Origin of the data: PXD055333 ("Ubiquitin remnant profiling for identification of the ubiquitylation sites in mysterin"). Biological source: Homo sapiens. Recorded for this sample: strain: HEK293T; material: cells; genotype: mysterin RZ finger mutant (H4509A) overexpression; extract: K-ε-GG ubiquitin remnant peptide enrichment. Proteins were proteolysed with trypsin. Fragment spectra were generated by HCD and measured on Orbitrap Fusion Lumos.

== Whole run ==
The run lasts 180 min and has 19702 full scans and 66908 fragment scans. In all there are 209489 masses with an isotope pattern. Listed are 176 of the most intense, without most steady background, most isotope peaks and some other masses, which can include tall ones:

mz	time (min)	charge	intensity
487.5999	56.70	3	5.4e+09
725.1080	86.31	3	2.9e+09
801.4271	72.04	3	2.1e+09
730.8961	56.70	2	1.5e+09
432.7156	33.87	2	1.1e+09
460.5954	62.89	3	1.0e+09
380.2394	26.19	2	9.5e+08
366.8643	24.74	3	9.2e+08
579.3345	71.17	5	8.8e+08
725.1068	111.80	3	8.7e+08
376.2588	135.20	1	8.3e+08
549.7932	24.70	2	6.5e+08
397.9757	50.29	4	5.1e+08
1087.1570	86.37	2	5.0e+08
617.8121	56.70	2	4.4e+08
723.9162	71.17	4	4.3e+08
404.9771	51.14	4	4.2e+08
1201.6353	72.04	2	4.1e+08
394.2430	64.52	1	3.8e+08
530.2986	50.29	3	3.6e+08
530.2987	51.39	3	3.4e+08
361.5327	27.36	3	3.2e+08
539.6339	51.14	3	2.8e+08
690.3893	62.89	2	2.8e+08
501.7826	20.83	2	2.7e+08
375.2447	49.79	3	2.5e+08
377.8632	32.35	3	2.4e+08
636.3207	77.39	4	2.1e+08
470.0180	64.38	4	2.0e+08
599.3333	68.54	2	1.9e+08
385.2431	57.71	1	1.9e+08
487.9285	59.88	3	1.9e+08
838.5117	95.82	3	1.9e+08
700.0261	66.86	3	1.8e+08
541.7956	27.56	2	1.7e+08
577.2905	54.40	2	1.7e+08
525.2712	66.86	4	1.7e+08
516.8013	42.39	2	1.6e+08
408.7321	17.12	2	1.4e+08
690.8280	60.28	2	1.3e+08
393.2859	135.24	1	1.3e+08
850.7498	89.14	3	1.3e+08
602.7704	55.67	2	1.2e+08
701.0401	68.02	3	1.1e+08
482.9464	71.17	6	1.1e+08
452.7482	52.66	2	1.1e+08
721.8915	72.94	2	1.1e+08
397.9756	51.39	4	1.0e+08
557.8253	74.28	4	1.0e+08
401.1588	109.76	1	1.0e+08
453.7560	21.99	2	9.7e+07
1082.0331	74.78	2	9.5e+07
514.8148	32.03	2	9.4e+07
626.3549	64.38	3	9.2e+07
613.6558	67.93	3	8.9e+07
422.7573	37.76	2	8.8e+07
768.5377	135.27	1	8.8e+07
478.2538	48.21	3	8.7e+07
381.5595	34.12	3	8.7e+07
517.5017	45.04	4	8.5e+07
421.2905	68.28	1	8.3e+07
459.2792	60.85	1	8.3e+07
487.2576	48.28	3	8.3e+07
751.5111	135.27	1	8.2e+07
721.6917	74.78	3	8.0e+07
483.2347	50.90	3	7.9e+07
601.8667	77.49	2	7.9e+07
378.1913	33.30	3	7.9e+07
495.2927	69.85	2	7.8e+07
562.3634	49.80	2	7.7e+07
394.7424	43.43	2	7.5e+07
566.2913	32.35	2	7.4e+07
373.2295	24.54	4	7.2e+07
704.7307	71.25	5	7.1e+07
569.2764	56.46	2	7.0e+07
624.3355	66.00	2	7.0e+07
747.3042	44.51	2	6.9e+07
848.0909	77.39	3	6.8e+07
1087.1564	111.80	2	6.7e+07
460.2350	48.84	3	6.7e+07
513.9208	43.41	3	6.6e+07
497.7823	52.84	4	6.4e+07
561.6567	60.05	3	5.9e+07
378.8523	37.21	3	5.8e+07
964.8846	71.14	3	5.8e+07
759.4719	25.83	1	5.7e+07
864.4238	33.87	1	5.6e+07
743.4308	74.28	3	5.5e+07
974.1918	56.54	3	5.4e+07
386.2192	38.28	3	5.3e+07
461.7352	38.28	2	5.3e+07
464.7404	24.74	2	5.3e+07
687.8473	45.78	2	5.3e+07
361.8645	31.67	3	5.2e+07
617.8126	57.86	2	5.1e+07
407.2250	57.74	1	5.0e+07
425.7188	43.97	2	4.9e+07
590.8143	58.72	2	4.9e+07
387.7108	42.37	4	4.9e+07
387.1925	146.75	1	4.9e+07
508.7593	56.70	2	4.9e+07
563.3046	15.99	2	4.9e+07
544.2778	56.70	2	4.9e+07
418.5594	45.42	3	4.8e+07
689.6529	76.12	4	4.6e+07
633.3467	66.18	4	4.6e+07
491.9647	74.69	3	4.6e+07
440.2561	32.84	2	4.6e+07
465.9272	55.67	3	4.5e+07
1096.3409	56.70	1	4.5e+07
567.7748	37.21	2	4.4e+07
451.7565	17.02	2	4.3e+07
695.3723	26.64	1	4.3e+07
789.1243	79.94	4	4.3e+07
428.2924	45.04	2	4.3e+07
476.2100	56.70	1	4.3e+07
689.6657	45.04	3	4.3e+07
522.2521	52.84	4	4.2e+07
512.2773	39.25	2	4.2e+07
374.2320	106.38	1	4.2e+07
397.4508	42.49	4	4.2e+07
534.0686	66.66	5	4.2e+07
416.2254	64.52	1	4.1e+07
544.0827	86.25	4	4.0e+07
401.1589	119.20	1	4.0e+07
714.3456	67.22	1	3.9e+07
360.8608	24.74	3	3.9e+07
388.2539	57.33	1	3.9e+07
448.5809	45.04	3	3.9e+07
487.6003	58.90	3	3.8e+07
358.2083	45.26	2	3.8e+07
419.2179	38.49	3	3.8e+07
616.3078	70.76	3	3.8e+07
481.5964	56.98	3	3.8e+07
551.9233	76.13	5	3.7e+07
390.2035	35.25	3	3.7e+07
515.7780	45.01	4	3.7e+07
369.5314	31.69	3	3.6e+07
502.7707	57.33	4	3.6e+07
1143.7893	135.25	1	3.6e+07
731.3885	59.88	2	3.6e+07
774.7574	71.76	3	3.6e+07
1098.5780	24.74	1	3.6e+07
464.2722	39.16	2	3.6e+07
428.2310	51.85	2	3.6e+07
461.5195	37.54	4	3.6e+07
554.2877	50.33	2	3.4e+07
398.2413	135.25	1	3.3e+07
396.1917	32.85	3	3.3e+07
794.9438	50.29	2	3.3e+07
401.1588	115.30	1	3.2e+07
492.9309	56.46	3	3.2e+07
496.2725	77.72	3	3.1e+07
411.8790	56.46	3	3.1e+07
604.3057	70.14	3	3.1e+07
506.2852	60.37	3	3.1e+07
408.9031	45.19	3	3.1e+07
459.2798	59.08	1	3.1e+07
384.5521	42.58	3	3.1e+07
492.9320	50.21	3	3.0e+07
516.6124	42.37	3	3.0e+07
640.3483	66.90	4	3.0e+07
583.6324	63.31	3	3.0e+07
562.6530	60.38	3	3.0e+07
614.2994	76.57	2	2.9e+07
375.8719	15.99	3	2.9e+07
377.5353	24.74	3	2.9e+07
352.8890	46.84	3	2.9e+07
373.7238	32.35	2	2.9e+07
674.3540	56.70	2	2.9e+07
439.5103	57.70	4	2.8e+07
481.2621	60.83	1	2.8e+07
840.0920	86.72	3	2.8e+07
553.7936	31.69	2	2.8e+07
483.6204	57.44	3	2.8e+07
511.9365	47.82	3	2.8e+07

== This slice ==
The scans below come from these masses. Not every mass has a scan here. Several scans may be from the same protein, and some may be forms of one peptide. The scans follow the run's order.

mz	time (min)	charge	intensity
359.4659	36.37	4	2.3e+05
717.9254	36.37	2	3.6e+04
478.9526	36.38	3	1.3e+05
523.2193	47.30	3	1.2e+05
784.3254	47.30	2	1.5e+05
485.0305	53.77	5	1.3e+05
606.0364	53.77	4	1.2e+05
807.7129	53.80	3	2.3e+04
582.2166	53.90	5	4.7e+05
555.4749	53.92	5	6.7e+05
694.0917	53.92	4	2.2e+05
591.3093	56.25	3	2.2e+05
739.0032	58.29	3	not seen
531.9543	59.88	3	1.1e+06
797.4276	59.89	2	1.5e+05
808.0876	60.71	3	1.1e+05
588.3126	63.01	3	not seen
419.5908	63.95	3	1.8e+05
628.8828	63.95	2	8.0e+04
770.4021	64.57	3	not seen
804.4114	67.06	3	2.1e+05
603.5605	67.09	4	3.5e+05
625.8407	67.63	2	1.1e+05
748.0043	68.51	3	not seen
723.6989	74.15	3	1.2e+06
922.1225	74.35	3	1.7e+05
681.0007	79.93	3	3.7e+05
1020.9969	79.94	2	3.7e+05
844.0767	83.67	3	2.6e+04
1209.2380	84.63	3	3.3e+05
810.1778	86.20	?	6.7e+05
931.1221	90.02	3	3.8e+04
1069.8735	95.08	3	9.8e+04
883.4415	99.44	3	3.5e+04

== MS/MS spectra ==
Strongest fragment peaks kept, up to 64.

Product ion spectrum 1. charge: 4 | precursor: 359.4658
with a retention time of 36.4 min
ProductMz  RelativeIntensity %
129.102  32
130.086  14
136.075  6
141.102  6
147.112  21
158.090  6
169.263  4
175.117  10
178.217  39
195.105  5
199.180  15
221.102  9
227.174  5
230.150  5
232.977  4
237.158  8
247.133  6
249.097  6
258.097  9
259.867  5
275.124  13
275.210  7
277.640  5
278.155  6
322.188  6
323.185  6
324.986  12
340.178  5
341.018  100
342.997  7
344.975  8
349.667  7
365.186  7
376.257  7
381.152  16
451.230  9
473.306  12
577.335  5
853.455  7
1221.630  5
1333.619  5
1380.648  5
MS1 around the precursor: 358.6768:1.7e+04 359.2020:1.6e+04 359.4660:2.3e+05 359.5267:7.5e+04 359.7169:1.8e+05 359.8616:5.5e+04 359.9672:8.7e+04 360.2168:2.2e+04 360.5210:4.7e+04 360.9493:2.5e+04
What each peak is:
m/z 129.102: y1-H2O
m/z 130.086: y1-NH3
m/z 147.112: y1
m/z 199.180: a2
m/z 227.174: b2
m/z 237.158: y4++
m/z 275.210: y2
m/z 376.257: y3
m/z 381.152: int HGAD
m/z 473.306: y4
m/z 853.455: y8
Sequence: LLLK[GG]HGADPTKK
How sure: 0.99

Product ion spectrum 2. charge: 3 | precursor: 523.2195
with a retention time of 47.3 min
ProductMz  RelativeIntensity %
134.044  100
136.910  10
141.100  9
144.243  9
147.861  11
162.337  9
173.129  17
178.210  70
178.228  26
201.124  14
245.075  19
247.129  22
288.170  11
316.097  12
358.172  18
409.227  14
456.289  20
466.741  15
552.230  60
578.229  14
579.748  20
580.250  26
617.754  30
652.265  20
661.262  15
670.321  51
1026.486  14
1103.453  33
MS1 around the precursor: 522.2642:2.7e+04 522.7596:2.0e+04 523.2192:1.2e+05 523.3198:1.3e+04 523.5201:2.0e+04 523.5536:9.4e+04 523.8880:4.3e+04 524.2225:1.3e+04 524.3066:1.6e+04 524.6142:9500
What each peak is:
m/z 134.044: y1
m/z 173.129: int SL-CO
m/z 201.124: int SL
m/z 245.075: int DE
m/z 247.129: y2
m/z 358.172: b2
m/z 552.230: b8++
m/z 617.754: b9++
m/z 652.265: b10-H2O++
m/z 661.262: b10++
m/z 1103.453: b8
Sequence: DK[GG]KDEEEDMSLD
How sure: 0.85
Competing matches: DKK[GG]DEEEDMSLD 0.05
Too few site-determining ions to place the modification firmly.

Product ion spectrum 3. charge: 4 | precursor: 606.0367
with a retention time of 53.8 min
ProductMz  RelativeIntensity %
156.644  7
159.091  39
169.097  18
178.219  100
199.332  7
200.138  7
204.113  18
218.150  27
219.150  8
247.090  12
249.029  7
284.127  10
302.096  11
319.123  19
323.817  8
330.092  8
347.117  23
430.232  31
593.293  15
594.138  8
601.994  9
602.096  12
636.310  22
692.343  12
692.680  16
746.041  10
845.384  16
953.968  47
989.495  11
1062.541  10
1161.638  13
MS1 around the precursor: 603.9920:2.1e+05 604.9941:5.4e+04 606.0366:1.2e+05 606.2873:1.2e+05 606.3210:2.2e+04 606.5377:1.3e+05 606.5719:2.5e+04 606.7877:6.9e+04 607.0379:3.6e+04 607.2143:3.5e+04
What each peak is:
m/z 159.091: W immonium
m/z 169.097: int PA
m/z 200.138: y2-H2O
m/z 218.150: y2
m/z 319.123: a2
m/z 347.117: b2
m/z 430.232: y4
m/z 593.293: y5
m/z 636.310: y15+++
m/z 692.343: y17+++
m/z 692.680: y17+++ isotope
m/z 953.968: y15++
m/z 989.495: y16++
m/z 1062.541: y8
m/z 1161.638: y9
Sequence: WC[Carbamidomethyl]PAPDC[Carbamidomethyl]HHVVK[GG]VQYPDAK
How sure: 0.90

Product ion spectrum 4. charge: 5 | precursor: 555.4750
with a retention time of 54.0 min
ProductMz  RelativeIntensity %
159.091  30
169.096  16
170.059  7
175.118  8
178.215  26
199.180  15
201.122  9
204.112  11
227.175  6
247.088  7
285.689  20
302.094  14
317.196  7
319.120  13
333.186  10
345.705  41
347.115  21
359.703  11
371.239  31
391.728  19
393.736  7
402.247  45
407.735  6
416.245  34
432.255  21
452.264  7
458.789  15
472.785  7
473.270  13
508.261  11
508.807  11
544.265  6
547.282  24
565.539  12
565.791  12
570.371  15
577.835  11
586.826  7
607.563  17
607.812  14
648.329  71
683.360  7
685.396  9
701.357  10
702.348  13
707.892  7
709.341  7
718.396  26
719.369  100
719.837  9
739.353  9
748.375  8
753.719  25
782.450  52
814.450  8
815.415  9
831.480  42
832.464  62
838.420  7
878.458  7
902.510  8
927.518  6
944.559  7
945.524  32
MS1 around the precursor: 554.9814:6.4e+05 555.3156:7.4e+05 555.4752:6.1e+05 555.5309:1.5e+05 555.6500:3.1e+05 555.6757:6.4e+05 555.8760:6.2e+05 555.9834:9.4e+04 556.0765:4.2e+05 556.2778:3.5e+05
Compared with scan 3, the neutral mass is about 352.22 Da heavier. Recurring here: that scan's b2. Moved by the same mass, divided by the ion's charge: scan 3's y2 to 570.371 (y5 here), y4 to 782.450 (y7 here), y15+++ to 753.719 (y18+++ here).
What each peak is:
m/z 159.091: W immonium
m/z 175.118: y1
m/z 285.689: y5++
m/z 319.120: a2
m/z 347.115: b2
m/z 371.239: y3
m/z 391.728: y7++
m/z 570.371: y5
m/z 586.826: y10++
m/z 685.396: y6
m/z 707.892: y11++
m/z 753.719: y18+++
m/z 782.450: y7
Sequence: WC[Carbamidomethyl]PAPDC[Carbamidomethyl]HHVVK[GG]VQYPDAKPVR
How sure: 0.90

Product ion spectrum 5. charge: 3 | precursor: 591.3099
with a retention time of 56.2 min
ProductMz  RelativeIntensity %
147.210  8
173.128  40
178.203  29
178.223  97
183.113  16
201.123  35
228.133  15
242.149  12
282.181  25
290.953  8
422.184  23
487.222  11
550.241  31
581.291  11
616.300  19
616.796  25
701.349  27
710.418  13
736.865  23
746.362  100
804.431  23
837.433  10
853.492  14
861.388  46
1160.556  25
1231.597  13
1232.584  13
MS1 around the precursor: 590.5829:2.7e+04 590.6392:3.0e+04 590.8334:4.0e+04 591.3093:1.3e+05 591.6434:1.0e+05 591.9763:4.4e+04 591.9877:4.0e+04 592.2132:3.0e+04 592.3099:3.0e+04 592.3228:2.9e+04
What each peak is:
m/z 173.128: a2
m/z 183.113: b2-H2O
m/z 201.123: b2
m/z 228.133: int VQ
m/z 242.149: int AGL
m/z 282.181: b3-H2O
m/z 422.184: y3
m/z 550.241: y4
m/z 616.300: y10++
m/z 616.796: y10++ isotope
m/z 701.349: y12++
m/z 736.865: y13++
m/z 746.362: y6
m/z 861.388: y7
m/z 1160.556: y9
m/z 1231.597: y10
Sequence: VTVAGLAGK[GG]DPVQC[Carbamidomethyl]SR
How sure: 0.99

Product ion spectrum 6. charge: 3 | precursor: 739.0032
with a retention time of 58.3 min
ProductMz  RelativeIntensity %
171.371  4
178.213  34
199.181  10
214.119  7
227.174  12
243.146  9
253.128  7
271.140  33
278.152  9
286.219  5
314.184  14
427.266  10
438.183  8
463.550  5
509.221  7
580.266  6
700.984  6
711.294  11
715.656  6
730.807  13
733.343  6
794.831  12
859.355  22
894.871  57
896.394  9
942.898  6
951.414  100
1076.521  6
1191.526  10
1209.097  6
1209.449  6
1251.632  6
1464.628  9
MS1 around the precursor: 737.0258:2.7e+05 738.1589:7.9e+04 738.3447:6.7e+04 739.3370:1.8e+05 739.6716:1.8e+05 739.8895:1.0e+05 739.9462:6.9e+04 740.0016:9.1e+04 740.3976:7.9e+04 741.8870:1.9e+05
What each peak is:
m/z 278.152: y2
m/z 314.184: b2
m/z 427.266: b3
m/z 438.183: y3
m/z 509.221: y4
m/z 580.266: y5
m/z 711.294: y6
m/z 730.807: y12++
m/z 794.831: y13++
m/z 859.355: y14++
m/z 894.871: y15++
m/z 942.898: y16-NH3++
m/z 951.414: y16++
Sequence: AK[GG]LAEQAERYDDMAAC[Carbamidomethyl]MK
How sure: 0.99

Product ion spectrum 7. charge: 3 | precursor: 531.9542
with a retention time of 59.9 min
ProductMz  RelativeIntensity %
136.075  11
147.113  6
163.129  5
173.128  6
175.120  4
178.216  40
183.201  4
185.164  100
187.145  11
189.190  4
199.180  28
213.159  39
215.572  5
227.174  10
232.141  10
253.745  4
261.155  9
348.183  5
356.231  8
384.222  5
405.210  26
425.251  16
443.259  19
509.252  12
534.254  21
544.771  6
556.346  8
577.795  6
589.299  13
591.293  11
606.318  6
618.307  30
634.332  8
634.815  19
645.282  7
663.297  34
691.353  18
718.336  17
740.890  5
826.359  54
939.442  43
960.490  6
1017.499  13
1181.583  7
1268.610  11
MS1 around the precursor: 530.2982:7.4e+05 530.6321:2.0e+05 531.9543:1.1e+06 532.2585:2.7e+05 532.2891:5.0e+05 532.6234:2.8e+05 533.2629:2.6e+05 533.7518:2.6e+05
What each peak is:
m/z 136.075: Y immonium
m/z 147.113: y1
m/z 185.164: a2
m/z 213.159: b2
m/z 261.155: y2
m/z 348.183: y3
m/z 356.231: int K[GG]L
m/z 405.210: y4
m/z 425.251: int LSK[GG]-H2O
m/z 443.259: int LSK[GG]
m/z 534.254: y5
m/z 556.346: int LSK[GG]L
m/z 591.293: y9++
m/z 634.815: y10++
m/z 645.282: y6-H2O
m/z 663.297: y6
m/z 691.353: y11++
m/z 740.890: y12++
m/z 826.359: y7
m/z 939.442: y8
m/z 1181.583: y9
m/z 1268.610: y10
Sequence: LVLSK[GG]LYEEGSNK
How sure: 0.99

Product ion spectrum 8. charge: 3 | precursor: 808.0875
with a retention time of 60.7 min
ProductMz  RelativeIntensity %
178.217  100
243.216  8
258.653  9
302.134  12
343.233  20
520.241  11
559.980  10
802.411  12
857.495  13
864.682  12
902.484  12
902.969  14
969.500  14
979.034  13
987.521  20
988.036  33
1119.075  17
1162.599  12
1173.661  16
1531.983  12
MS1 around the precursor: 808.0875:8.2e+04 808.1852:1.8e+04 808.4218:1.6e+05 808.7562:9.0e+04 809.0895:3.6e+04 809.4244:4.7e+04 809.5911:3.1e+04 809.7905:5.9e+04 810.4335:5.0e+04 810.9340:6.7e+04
What each peak is:
m/z 302.134: b3
m/z 343.233: y3
m/z 802.411: p-NH3+++
m/z 857.495: y8
m/z 902.484: y16++
m/z 979.034: y18-NH3++
m/z 987.521: y18++
m/z 1173.661: y11
Sequence: VSDFGLTK[GG]EASSTQDTGKLPVK
How sure: 0.80
Competing matches: VSDFGLTKEASSTQDTGK[GG]LPVK 0.05
Too few site-determining ions to place the modification firmly.

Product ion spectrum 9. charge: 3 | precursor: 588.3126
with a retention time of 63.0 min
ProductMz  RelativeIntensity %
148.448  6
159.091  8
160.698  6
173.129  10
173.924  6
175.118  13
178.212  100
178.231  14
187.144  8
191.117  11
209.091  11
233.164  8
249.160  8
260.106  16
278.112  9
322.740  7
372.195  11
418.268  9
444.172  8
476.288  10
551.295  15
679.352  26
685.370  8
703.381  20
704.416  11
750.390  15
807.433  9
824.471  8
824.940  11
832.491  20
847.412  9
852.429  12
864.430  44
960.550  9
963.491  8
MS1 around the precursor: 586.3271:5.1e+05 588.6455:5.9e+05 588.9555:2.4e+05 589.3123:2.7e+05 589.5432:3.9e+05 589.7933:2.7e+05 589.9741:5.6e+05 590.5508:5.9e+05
What each peak is:
m/z 175.118: y1
m/z 191.117: a2
m/z 551.295: y4
m/z 679.352: y5
m/z 685.370: b5-H2O
m/z 703.381: b5
m/z 750.390: y6
m/z 847.412: y7-NH3
m/z 864.430: y7
m/z 963.491: y8
Sequence: AFK[GG]ELPVNAQNYVR
How sure: 0.99

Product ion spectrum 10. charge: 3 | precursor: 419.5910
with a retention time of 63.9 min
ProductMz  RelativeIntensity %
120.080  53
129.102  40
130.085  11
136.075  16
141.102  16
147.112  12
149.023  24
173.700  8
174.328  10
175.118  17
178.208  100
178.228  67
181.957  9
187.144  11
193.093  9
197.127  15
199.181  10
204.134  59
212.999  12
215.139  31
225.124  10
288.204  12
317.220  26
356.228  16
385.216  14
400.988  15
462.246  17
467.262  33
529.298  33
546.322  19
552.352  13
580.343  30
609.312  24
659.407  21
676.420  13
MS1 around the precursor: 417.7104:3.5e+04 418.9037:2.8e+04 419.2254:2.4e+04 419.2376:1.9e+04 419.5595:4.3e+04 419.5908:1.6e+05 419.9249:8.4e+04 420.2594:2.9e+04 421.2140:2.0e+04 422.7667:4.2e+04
What each peak is:
m/z 129.102: y1-H2O
m/z 130.085: y1-NH3
m/z 147.112: y1
m/z 204.134: y2
m/z 215.139: a2
m/z 225.124: b2-H2O
m/z 317.220: y3
m/z 356.228: b5++
m/z 467.262: b3-H2O
m/z 529.298: y5-NH3
m/z 546.322: y5
m/z 580.343: b4-H2O
m/z 659.407: y6
Sequence: ELK[GG]LLQTIGK
How sure: 0.99

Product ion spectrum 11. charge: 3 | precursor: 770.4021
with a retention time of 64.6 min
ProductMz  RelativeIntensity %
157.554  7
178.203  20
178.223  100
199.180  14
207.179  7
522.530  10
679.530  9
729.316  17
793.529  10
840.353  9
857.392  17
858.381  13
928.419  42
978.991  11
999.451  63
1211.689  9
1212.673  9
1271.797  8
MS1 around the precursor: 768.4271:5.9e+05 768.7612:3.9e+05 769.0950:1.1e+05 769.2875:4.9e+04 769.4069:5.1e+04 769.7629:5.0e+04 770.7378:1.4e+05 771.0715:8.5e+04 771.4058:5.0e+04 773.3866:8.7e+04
What each peak is:
m/z 199.180: a2
m/z 729.316: y5
m/z 793.529: b6
m/z 840.353: y6-NH3
m/z 857.392: y6
m/z 928.419: y7
m/z 999.451: y8
m/z 1211.689: b10
Sequence: LIKPK[GG]VMEGTVAAQDEFYR
How sure: 0.50
Competing matches: LIK[GG]PKVMEGTVAAQDEFYR 0.40
Too few site-determining ions to place the modification firmly.

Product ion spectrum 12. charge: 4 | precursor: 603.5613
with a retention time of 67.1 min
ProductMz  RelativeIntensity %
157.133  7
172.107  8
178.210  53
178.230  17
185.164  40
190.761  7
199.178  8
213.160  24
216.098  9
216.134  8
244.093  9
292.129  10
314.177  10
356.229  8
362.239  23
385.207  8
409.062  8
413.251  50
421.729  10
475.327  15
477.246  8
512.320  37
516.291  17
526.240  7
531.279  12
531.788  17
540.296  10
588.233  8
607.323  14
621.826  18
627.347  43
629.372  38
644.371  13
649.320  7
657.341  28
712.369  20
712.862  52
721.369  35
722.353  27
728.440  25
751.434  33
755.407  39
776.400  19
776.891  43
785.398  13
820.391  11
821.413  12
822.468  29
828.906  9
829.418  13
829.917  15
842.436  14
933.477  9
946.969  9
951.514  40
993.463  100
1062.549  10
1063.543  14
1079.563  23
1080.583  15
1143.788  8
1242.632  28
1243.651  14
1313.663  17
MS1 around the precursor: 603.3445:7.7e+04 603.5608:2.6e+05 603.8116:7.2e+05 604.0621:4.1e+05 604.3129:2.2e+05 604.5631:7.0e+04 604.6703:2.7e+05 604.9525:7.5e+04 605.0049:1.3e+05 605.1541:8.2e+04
What each peak is:
m/z 185.164: int IV-CO
m/z 213.160: int IV
m/z 216.098: int QS
m/z 216.134: int SK
m/z 244.093: int DQ
m/z 292.129: int YQ
m/z 314.177: b5++
m/z 362.239: y3
m/z 385.207: int GIVD
m/z 413.251: b3
m/z 421.729: b7++
m/z 475.327: y4
m/z 477.246: b8-NH3++
m/z 512.320: b4
m/z 531.279: y9-H2O++
m/z 540.296: y9++
m/z 621.826: y10++
m/z 627.347: b5
m/z 657.341: y11++
m/z 712.369: y12-H2O++
m/z 712.862: y12-NH3++
m/z 721.369: y12++
m/z 722.353: b12-NH3++
m/z 751.434: y6
m/z 755.407: b6
m/z 776.400: y13-H2O++
m/z 776.891: y13-NH3++
m/z 785.398: y13++
m/z 820.391: y14-NH3++
m/z 822.468: y7
m/z 828.906: y14++
m/z 842.436: b7
m/z 951.514: y8
m/z 1062.549: y9-NH3
m/z 1079.563: y9
m/z 1242.632: y10
m/z 1313.663: y11
Sequence: K[GG]GIVDQSQQAYQEAFEISKK
How sure: 0.99

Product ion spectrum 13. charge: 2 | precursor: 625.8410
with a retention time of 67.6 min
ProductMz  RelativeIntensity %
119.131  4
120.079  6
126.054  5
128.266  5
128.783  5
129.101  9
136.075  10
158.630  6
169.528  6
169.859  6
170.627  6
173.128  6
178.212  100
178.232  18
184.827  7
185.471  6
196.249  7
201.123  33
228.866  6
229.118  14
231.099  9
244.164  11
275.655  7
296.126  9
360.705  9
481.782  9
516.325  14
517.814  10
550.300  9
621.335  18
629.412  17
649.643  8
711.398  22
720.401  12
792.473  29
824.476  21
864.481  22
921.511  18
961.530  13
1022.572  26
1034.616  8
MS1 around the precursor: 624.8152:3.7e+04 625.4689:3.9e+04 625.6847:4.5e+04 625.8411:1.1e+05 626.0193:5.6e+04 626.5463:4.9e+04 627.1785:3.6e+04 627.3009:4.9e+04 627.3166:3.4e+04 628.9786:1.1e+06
What each peak is:
m/z 136.075: Y immonium
m/z 201.123: a2
m/z 229.118: b2
m/z 516.325: y3
m/z 629.412: y4
m/z 792.473: y5
m/z 921.511: y6
m/z 1022.572: y7
Sequence: DLTEYLK[GG]VR
How sure: 0.99
Likely interfering peptide: PAGPVQAVPPPPPVPTEPK (3+, m/z 625.68): y2 244.164, b6 550.300, b7 621.335, b8 720.401, y8 864.481, y9 961.530

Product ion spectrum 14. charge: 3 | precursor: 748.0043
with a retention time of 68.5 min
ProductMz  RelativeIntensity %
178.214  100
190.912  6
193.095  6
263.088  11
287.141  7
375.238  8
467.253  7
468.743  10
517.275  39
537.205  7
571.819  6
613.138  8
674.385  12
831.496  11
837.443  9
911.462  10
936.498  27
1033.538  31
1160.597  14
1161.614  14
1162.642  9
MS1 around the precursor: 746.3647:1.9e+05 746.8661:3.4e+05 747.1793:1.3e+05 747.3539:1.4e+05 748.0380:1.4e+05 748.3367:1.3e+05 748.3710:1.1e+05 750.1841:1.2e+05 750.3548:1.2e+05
What each peak is:
m/z 193.095: a2
m/z 468.743: y8++
m/z 517.275: y9++
m/z 936.498: y8
m/z 1033.538: y9
Sequence: GYK[GG]MDAPDGC[Carbamidomethyl]PPAVYEVMK
How sure: 0.60

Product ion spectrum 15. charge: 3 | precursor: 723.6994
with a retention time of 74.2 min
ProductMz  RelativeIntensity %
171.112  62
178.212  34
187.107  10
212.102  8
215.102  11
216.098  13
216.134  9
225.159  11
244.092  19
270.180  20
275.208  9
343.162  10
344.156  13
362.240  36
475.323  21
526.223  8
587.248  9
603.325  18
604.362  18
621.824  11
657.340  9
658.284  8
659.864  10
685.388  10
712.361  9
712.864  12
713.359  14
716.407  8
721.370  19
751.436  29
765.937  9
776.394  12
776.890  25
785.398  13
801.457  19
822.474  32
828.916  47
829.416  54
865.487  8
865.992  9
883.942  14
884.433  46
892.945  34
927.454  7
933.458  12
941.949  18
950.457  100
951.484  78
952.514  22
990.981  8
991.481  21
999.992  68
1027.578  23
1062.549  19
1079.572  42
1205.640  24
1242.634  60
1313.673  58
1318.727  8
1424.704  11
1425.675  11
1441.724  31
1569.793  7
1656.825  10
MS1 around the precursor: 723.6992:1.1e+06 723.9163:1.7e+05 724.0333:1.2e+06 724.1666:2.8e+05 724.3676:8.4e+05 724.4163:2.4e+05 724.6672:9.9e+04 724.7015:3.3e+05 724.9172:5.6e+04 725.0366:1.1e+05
Relative to scan 12, the neutral mass is about 242.14 Da lighter. Shared peaks include that scan's y9, y10, y10++, y11, y11++, y12++, y13++ and y14++. Shifted by that mass: that scan's b3 to 171.112 (b2 here), b4 to 270.180 (b3 here).
What each peak is:
m/z 171.112: b2
m/z 187.107: int VD-CO
m/z 215.102: int VD
m/z 216.098: int QS
m/z 216.134: int SK
m/z 244.092: int DQ
m/z 270.180: b3
m/z 275.208: y2
m/z 343.162: int VDQ
m/z 344.156: int QSQ
m/z 362.240: y3
m/z 475.323: y4
m/z 604.362: y5
m/z 621.824: y10++
m/z 657.340: y11++
m/z 712.361: y12-H2O++
m/z 712.864: y12-NH3++
m/z 713.359: y12-NH3++ isotope
m/z 721.370: y12++
m/z 751.436: y6
m/z 776.394: y13-H2O++
m/z 776.890: y13-NH3++
m/z 785.398: y13++
m/z 822.474: y7
m/z 828.916: y14++
m/z 829.416: y14++ isotope
m/z 883.942: y15-H2O++
m/z 884.433: y15-NH3++
m/z 892.945: y15++
m/z 927.454: b9
m/z 941.949: y16-NH3++
m/z 950.457: y16++
m/z 990.981: y17-H2O++
m/z 991.481: y17-NH3++
m/z 999.992: y17++
m/z 1062.549: y9-NH3
m/z 1079.572: y9
m/z 1242.634: y10
m/z 1313.673: y11
m/z 1424.704: y12-NH3
m/z 1441.724: y12
m/z 1569.793: y13
m/z 1656.825: y14
Sequence: GIVDQSQQAYQEAFEISKK
How sure: 0.99

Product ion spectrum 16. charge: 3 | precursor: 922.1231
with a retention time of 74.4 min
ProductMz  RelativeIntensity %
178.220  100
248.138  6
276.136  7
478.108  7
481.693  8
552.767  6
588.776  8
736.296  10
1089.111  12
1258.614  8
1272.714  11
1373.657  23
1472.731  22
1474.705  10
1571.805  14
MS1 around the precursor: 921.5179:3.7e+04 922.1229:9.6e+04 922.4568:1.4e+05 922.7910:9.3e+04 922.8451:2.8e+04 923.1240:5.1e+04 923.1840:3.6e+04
What each peak is:
m/z 248.138: a2
m/z 276.136: b2
m/z 736.296: b6-NH3
m/z 1258.614: y11
m/z 1373.657: y12
m/z 1472.731: y13
m/z 1571.805: y14
Sequence: QFYDQALQQAVVDDDANNAK[GG]AVVK
How sure: 0.55

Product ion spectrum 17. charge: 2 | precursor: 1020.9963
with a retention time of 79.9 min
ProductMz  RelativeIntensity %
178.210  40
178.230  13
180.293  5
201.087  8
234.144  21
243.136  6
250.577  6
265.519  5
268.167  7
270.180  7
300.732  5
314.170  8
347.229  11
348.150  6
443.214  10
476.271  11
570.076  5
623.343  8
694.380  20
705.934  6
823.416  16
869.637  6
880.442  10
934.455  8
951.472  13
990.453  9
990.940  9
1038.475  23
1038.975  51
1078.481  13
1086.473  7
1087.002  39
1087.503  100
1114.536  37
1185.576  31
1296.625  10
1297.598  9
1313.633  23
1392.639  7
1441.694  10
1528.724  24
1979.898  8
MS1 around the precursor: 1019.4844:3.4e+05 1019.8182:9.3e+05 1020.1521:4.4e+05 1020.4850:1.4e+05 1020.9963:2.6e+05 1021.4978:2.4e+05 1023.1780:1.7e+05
Against scan 15, the neutral mass is about 128.10 Da lighter. The peaks in common include that scan's b3. Moved by the same mass: that scan's y3 to 234.144 (y2 here), y4 to 347.229 (y3 here), y5 to 476.271 (y4 here), y6 to 623.343 (y5 here), y7 to 694.380 (y6 here).
What each peak is:
m/z 234.144: y2
m/z 270.180: b3
m/z 347.229: y3
m/z 476.271: y4
m/z 623.343: y5
m/z 694.380: y6
m/z 823.416: y7
m/z 934.455: y8-NH3
m/z 951.472: y8
m/z 1114.536: y9
m/z 1185.576: y10
m/z 1296.625: y11-NH3
m/z 1313.633: y11
m/z 1441.694: y12
m/z 1528.724: y13
Sequence: GIVDQSQQAYQEAFEISK
How sure: 0.99

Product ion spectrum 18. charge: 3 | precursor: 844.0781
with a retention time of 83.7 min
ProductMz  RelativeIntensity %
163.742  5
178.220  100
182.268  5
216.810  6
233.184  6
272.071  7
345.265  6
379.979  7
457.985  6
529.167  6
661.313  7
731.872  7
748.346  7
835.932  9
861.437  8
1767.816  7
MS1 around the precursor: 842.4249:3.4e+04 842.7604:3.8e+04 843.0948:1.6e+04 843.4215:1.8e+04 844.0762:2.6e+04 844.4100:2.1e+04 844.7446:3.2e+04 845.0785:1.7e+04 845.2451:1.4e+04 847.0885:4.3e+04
What each peak is:
m/z 272.071: b2-H2O
m/z 529.167: b4-H2O
m/z 661.313: y5
m/z 748.346: y6
m/z 835.932: y12++
m/z 861.437: y7
Sequence: EC[Carbamidomethyl]QELLSLYQK[GG]YLSEQQEK
How sure: 0.60

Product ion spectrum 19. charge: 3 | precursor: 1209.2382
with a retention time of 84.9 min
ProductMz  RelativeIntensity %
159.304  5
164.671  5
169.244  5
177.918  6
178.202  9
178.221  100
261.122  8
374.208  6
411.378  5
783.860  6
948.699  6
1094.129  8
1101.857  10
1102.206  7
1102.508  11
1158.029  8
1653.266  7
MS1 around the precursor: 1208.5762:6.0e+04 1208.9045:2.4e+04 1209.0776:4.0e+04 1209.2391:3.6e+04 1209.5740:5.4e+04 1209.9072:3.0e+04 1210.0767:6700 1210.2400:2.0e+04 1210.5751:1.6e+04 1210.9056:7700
What each peak is: no ion series assigned
Sequence: unassigned

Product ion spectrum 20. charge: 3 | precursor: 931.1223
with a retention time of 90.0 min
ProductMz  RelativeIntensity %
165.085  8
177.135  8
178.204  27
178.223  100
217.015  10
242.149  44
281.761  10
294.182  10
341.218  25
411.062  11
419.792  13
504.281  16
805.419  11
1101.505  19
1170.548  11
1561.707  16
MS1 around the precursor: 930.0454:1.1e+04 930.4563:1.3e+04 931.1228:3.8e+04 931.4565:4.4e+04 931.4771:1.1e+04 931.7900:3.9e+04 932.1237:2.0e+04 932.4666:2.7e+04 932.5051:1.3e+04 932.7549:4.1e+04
What each peak is:
m/z 242.149: b3
m/z 341.218: b4
m/z 805.419: y6
m/z 1561.707: y12
Sequence: GALVLGYEGWLAGYQM[Oxidation]NFETAK[GG]SR
How sure: 0.60

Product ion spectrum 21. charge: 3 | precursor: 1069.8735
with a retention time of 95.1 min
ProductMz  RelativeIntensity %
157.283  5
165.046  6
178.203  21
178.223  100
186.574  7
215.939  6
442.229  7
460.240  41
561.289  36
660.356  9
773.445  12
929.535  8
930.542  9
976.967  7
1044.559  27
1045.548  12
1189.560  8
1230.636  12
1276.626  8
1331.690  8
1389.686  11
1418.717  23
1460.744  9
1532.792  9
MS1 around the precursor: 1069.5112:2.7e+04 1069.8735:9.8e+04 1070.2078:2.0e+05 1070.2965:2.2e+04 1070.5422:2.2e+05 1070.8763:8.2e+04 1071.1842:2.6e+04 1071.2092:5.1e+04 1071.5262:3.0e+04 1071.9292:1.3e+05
What each peak is:
m/z 442.229: y4-H2O
m/z 460.240: y4
m/z 561.289: y5
m/z 660.356: y6
m/z 773.445: y7
m/z 929.535: y9
m/z 930.542: y9 isotope
m/z 1044.559: y10
m/z 1230.636: y11
m/z 1276.626: b11
m/z 1331.690: y12
m/z 1389.686: b12
m/z 1418.717: y13
m/z 1460.744: b13
Sequence: K[GG]ILGQEGDASYLASEISTWDGVIVTPSEK
How sure: 0.90

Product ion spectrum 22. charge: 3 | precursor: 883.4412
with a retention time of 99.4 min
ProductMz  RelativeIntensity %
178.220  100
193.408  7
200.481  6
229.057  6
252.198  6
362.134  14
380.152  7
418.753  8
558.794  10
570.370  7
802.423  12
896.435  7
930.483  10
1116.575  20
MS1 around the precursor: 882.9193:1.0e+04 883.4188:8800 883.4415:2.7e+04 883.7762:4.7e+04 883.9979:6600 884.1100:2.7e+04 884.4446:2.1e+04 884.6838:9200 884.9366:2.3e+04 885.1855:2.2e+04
What each peak is:
m/z 362.134: b3-H2O
m/z 380.152: b3
m/z 558.794: y9++
m/z 802.423: y7
m/z 930.483: y8
m/z 1116.575: y9
Sequence: DTYLQQK[GG]WQQVWQEINVEAK
How sure: 0.60

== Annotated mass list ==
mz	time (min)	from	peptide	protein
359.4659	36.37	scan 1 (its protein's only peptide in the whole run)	LLLK[GG]HGADPTKK	TNKS (rests on one peptide)
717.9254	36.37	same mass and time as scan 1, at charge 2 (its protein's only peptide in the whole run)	LLLK[GG]HGADPTKK	TNKS (rests on one peptide)
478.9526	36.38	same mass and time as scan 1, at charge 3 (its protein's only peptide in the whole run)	LLLK[GG]HGADPTKK	TNKS (rests on one peptide)
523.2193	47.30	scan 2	DK[GG]KDEEEDMSLD (site uncertain)	ADRM1
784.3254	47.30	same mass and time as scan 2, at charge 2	DK[GG]KDEEEDMSLD (site uncertain)	ADRM1
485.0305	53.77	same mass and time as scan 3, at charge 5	WC[Carbamidomethyl]PAPDC[Carbamidomethyl]HHVVK[GG]VQYPDAK	ARIH1
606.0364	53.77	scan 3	WC[Carbamidomethyl]PAPDC[Carbamidomethyl]HHVVK[GG]VQYPDAK	ARIH1
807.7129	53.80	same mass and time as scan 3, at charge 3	WC[Carbamidomethyl]PAPDC[Carbamidomethyl]HHVVK[GG]VQYPDAK	ARIH1
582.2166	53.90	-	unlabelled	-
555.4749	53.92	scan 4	WC[Carbamidomethyl]PAPDC[Carbamidomethyl]HHVVK[GG]VQYPDAKPVR	ARIH1
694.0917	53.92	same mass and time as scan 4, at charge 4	WC[Carbamidomethyl]PAPDC[Carbamidomethyl]HHVVK[GG]VQYPDAKPVR	ARIH1
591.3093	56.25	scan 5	VTVAGLAGK[GG]DPVQC[Carbamidomethyl]SR	PARK7
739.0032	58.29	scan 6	AK[GG]LAEQAERYDDMAAC[Carbamidomethyl]MK	YWHAZ
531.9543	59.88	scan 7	LVLSK[GG]LYEEGSNK	PSMA3
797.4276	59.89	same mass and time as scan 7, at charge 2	LVLSK[GG]LYEEGSNK	PSMA3
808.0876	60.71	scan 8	VSDFGLTK[GG]EASSTQDTGKLPVK (site uncertain)	CSK
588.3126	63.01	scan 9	AFK[GG]ELPVNAQNYVR	ADSS2
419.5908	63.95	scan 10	ELK[GG]LLQTIGK	CSK
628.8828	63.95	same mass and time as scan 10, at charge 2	ELK[GG]LLQTIGK	CSK
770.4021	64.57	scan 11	LIKPK[GG]VMEGTVAAQDEFYR (site uncertain)	CSK
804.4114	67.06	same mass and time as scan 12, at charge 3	K[GG]GIVDQSQQAYQEAFEISKK	YWHAZ
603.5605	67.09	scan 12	K[GG]GIVDQSQQAYQEAFEISKK	YWHAZ
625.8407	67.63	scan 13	DLTEYLK[GG]VR	PDS5B (or a close relative)
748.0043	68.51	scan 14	GYK[GG]MDAPDGC[Carbamidomethyl]PPAVYEVMK (uncertain)	CSK, if the peptide is right
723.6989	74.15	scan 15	GIVDQSQQAYQEAFEISKK	YWHAZ
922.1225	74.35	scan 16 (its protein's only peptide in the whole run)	QFYDQALQQAVVDDDANNAK[GG]AVVK (uncertain)	CD81, if the peptide is right (rests on one peptide)
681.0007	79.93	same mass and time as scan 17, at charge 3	GIVDQSQQAYQEAFEISK	YWHAZ
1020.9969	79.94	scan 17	GIVDQSQQAYQEAFEISK	YWHAZ
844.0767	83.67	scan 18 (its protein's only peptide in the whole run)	EC[Carbamidomethyl]QELLSLYQK[GG]YLSEQQEK (uncertain)	KIAA1328, if the peptide is right (rests on one peptide)
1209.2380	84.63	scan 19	unlabelled	-
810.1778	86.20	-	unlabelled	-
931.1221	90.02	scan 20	GALVLGYEGWLAGYQM[Oxidation]NFETAK[GG]SR (uncertain)	VDAC1, if the peptide is right
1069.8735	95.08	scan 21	K[GG]ILGQEGDASYLASEISTWDGVIVTPSEK	ILF2
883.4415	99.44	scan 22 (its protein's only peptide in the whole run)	DTYLQQK[GG]WQQVWQEINVEAK (uncertain)	KATNA1, if the peptide is right (rests on one peptide)

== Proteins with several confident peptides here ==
- Scans 3 and 4: 2 peptides of E3 ubiquitin-protein ligase ARIH1 (ARIH1, Q9Y4X5). These scans cover residues 275-296 of its 557 residues.
- Scans 6, 12, 15 and 17: 4 peptides of 14-3-3 protein zeta/delta (YWHAZ, P63104). These scans cover residues 10-27 and 139-158 of its 245 residues.
- Scans 8, 10 and 11: 3 peptides of Tyrosine-protein kinase CSK (CSK, P41240). These scans cover residues 167-185, 194-203 and 330-351 of its 450 residues. Scan 14 may belong here too.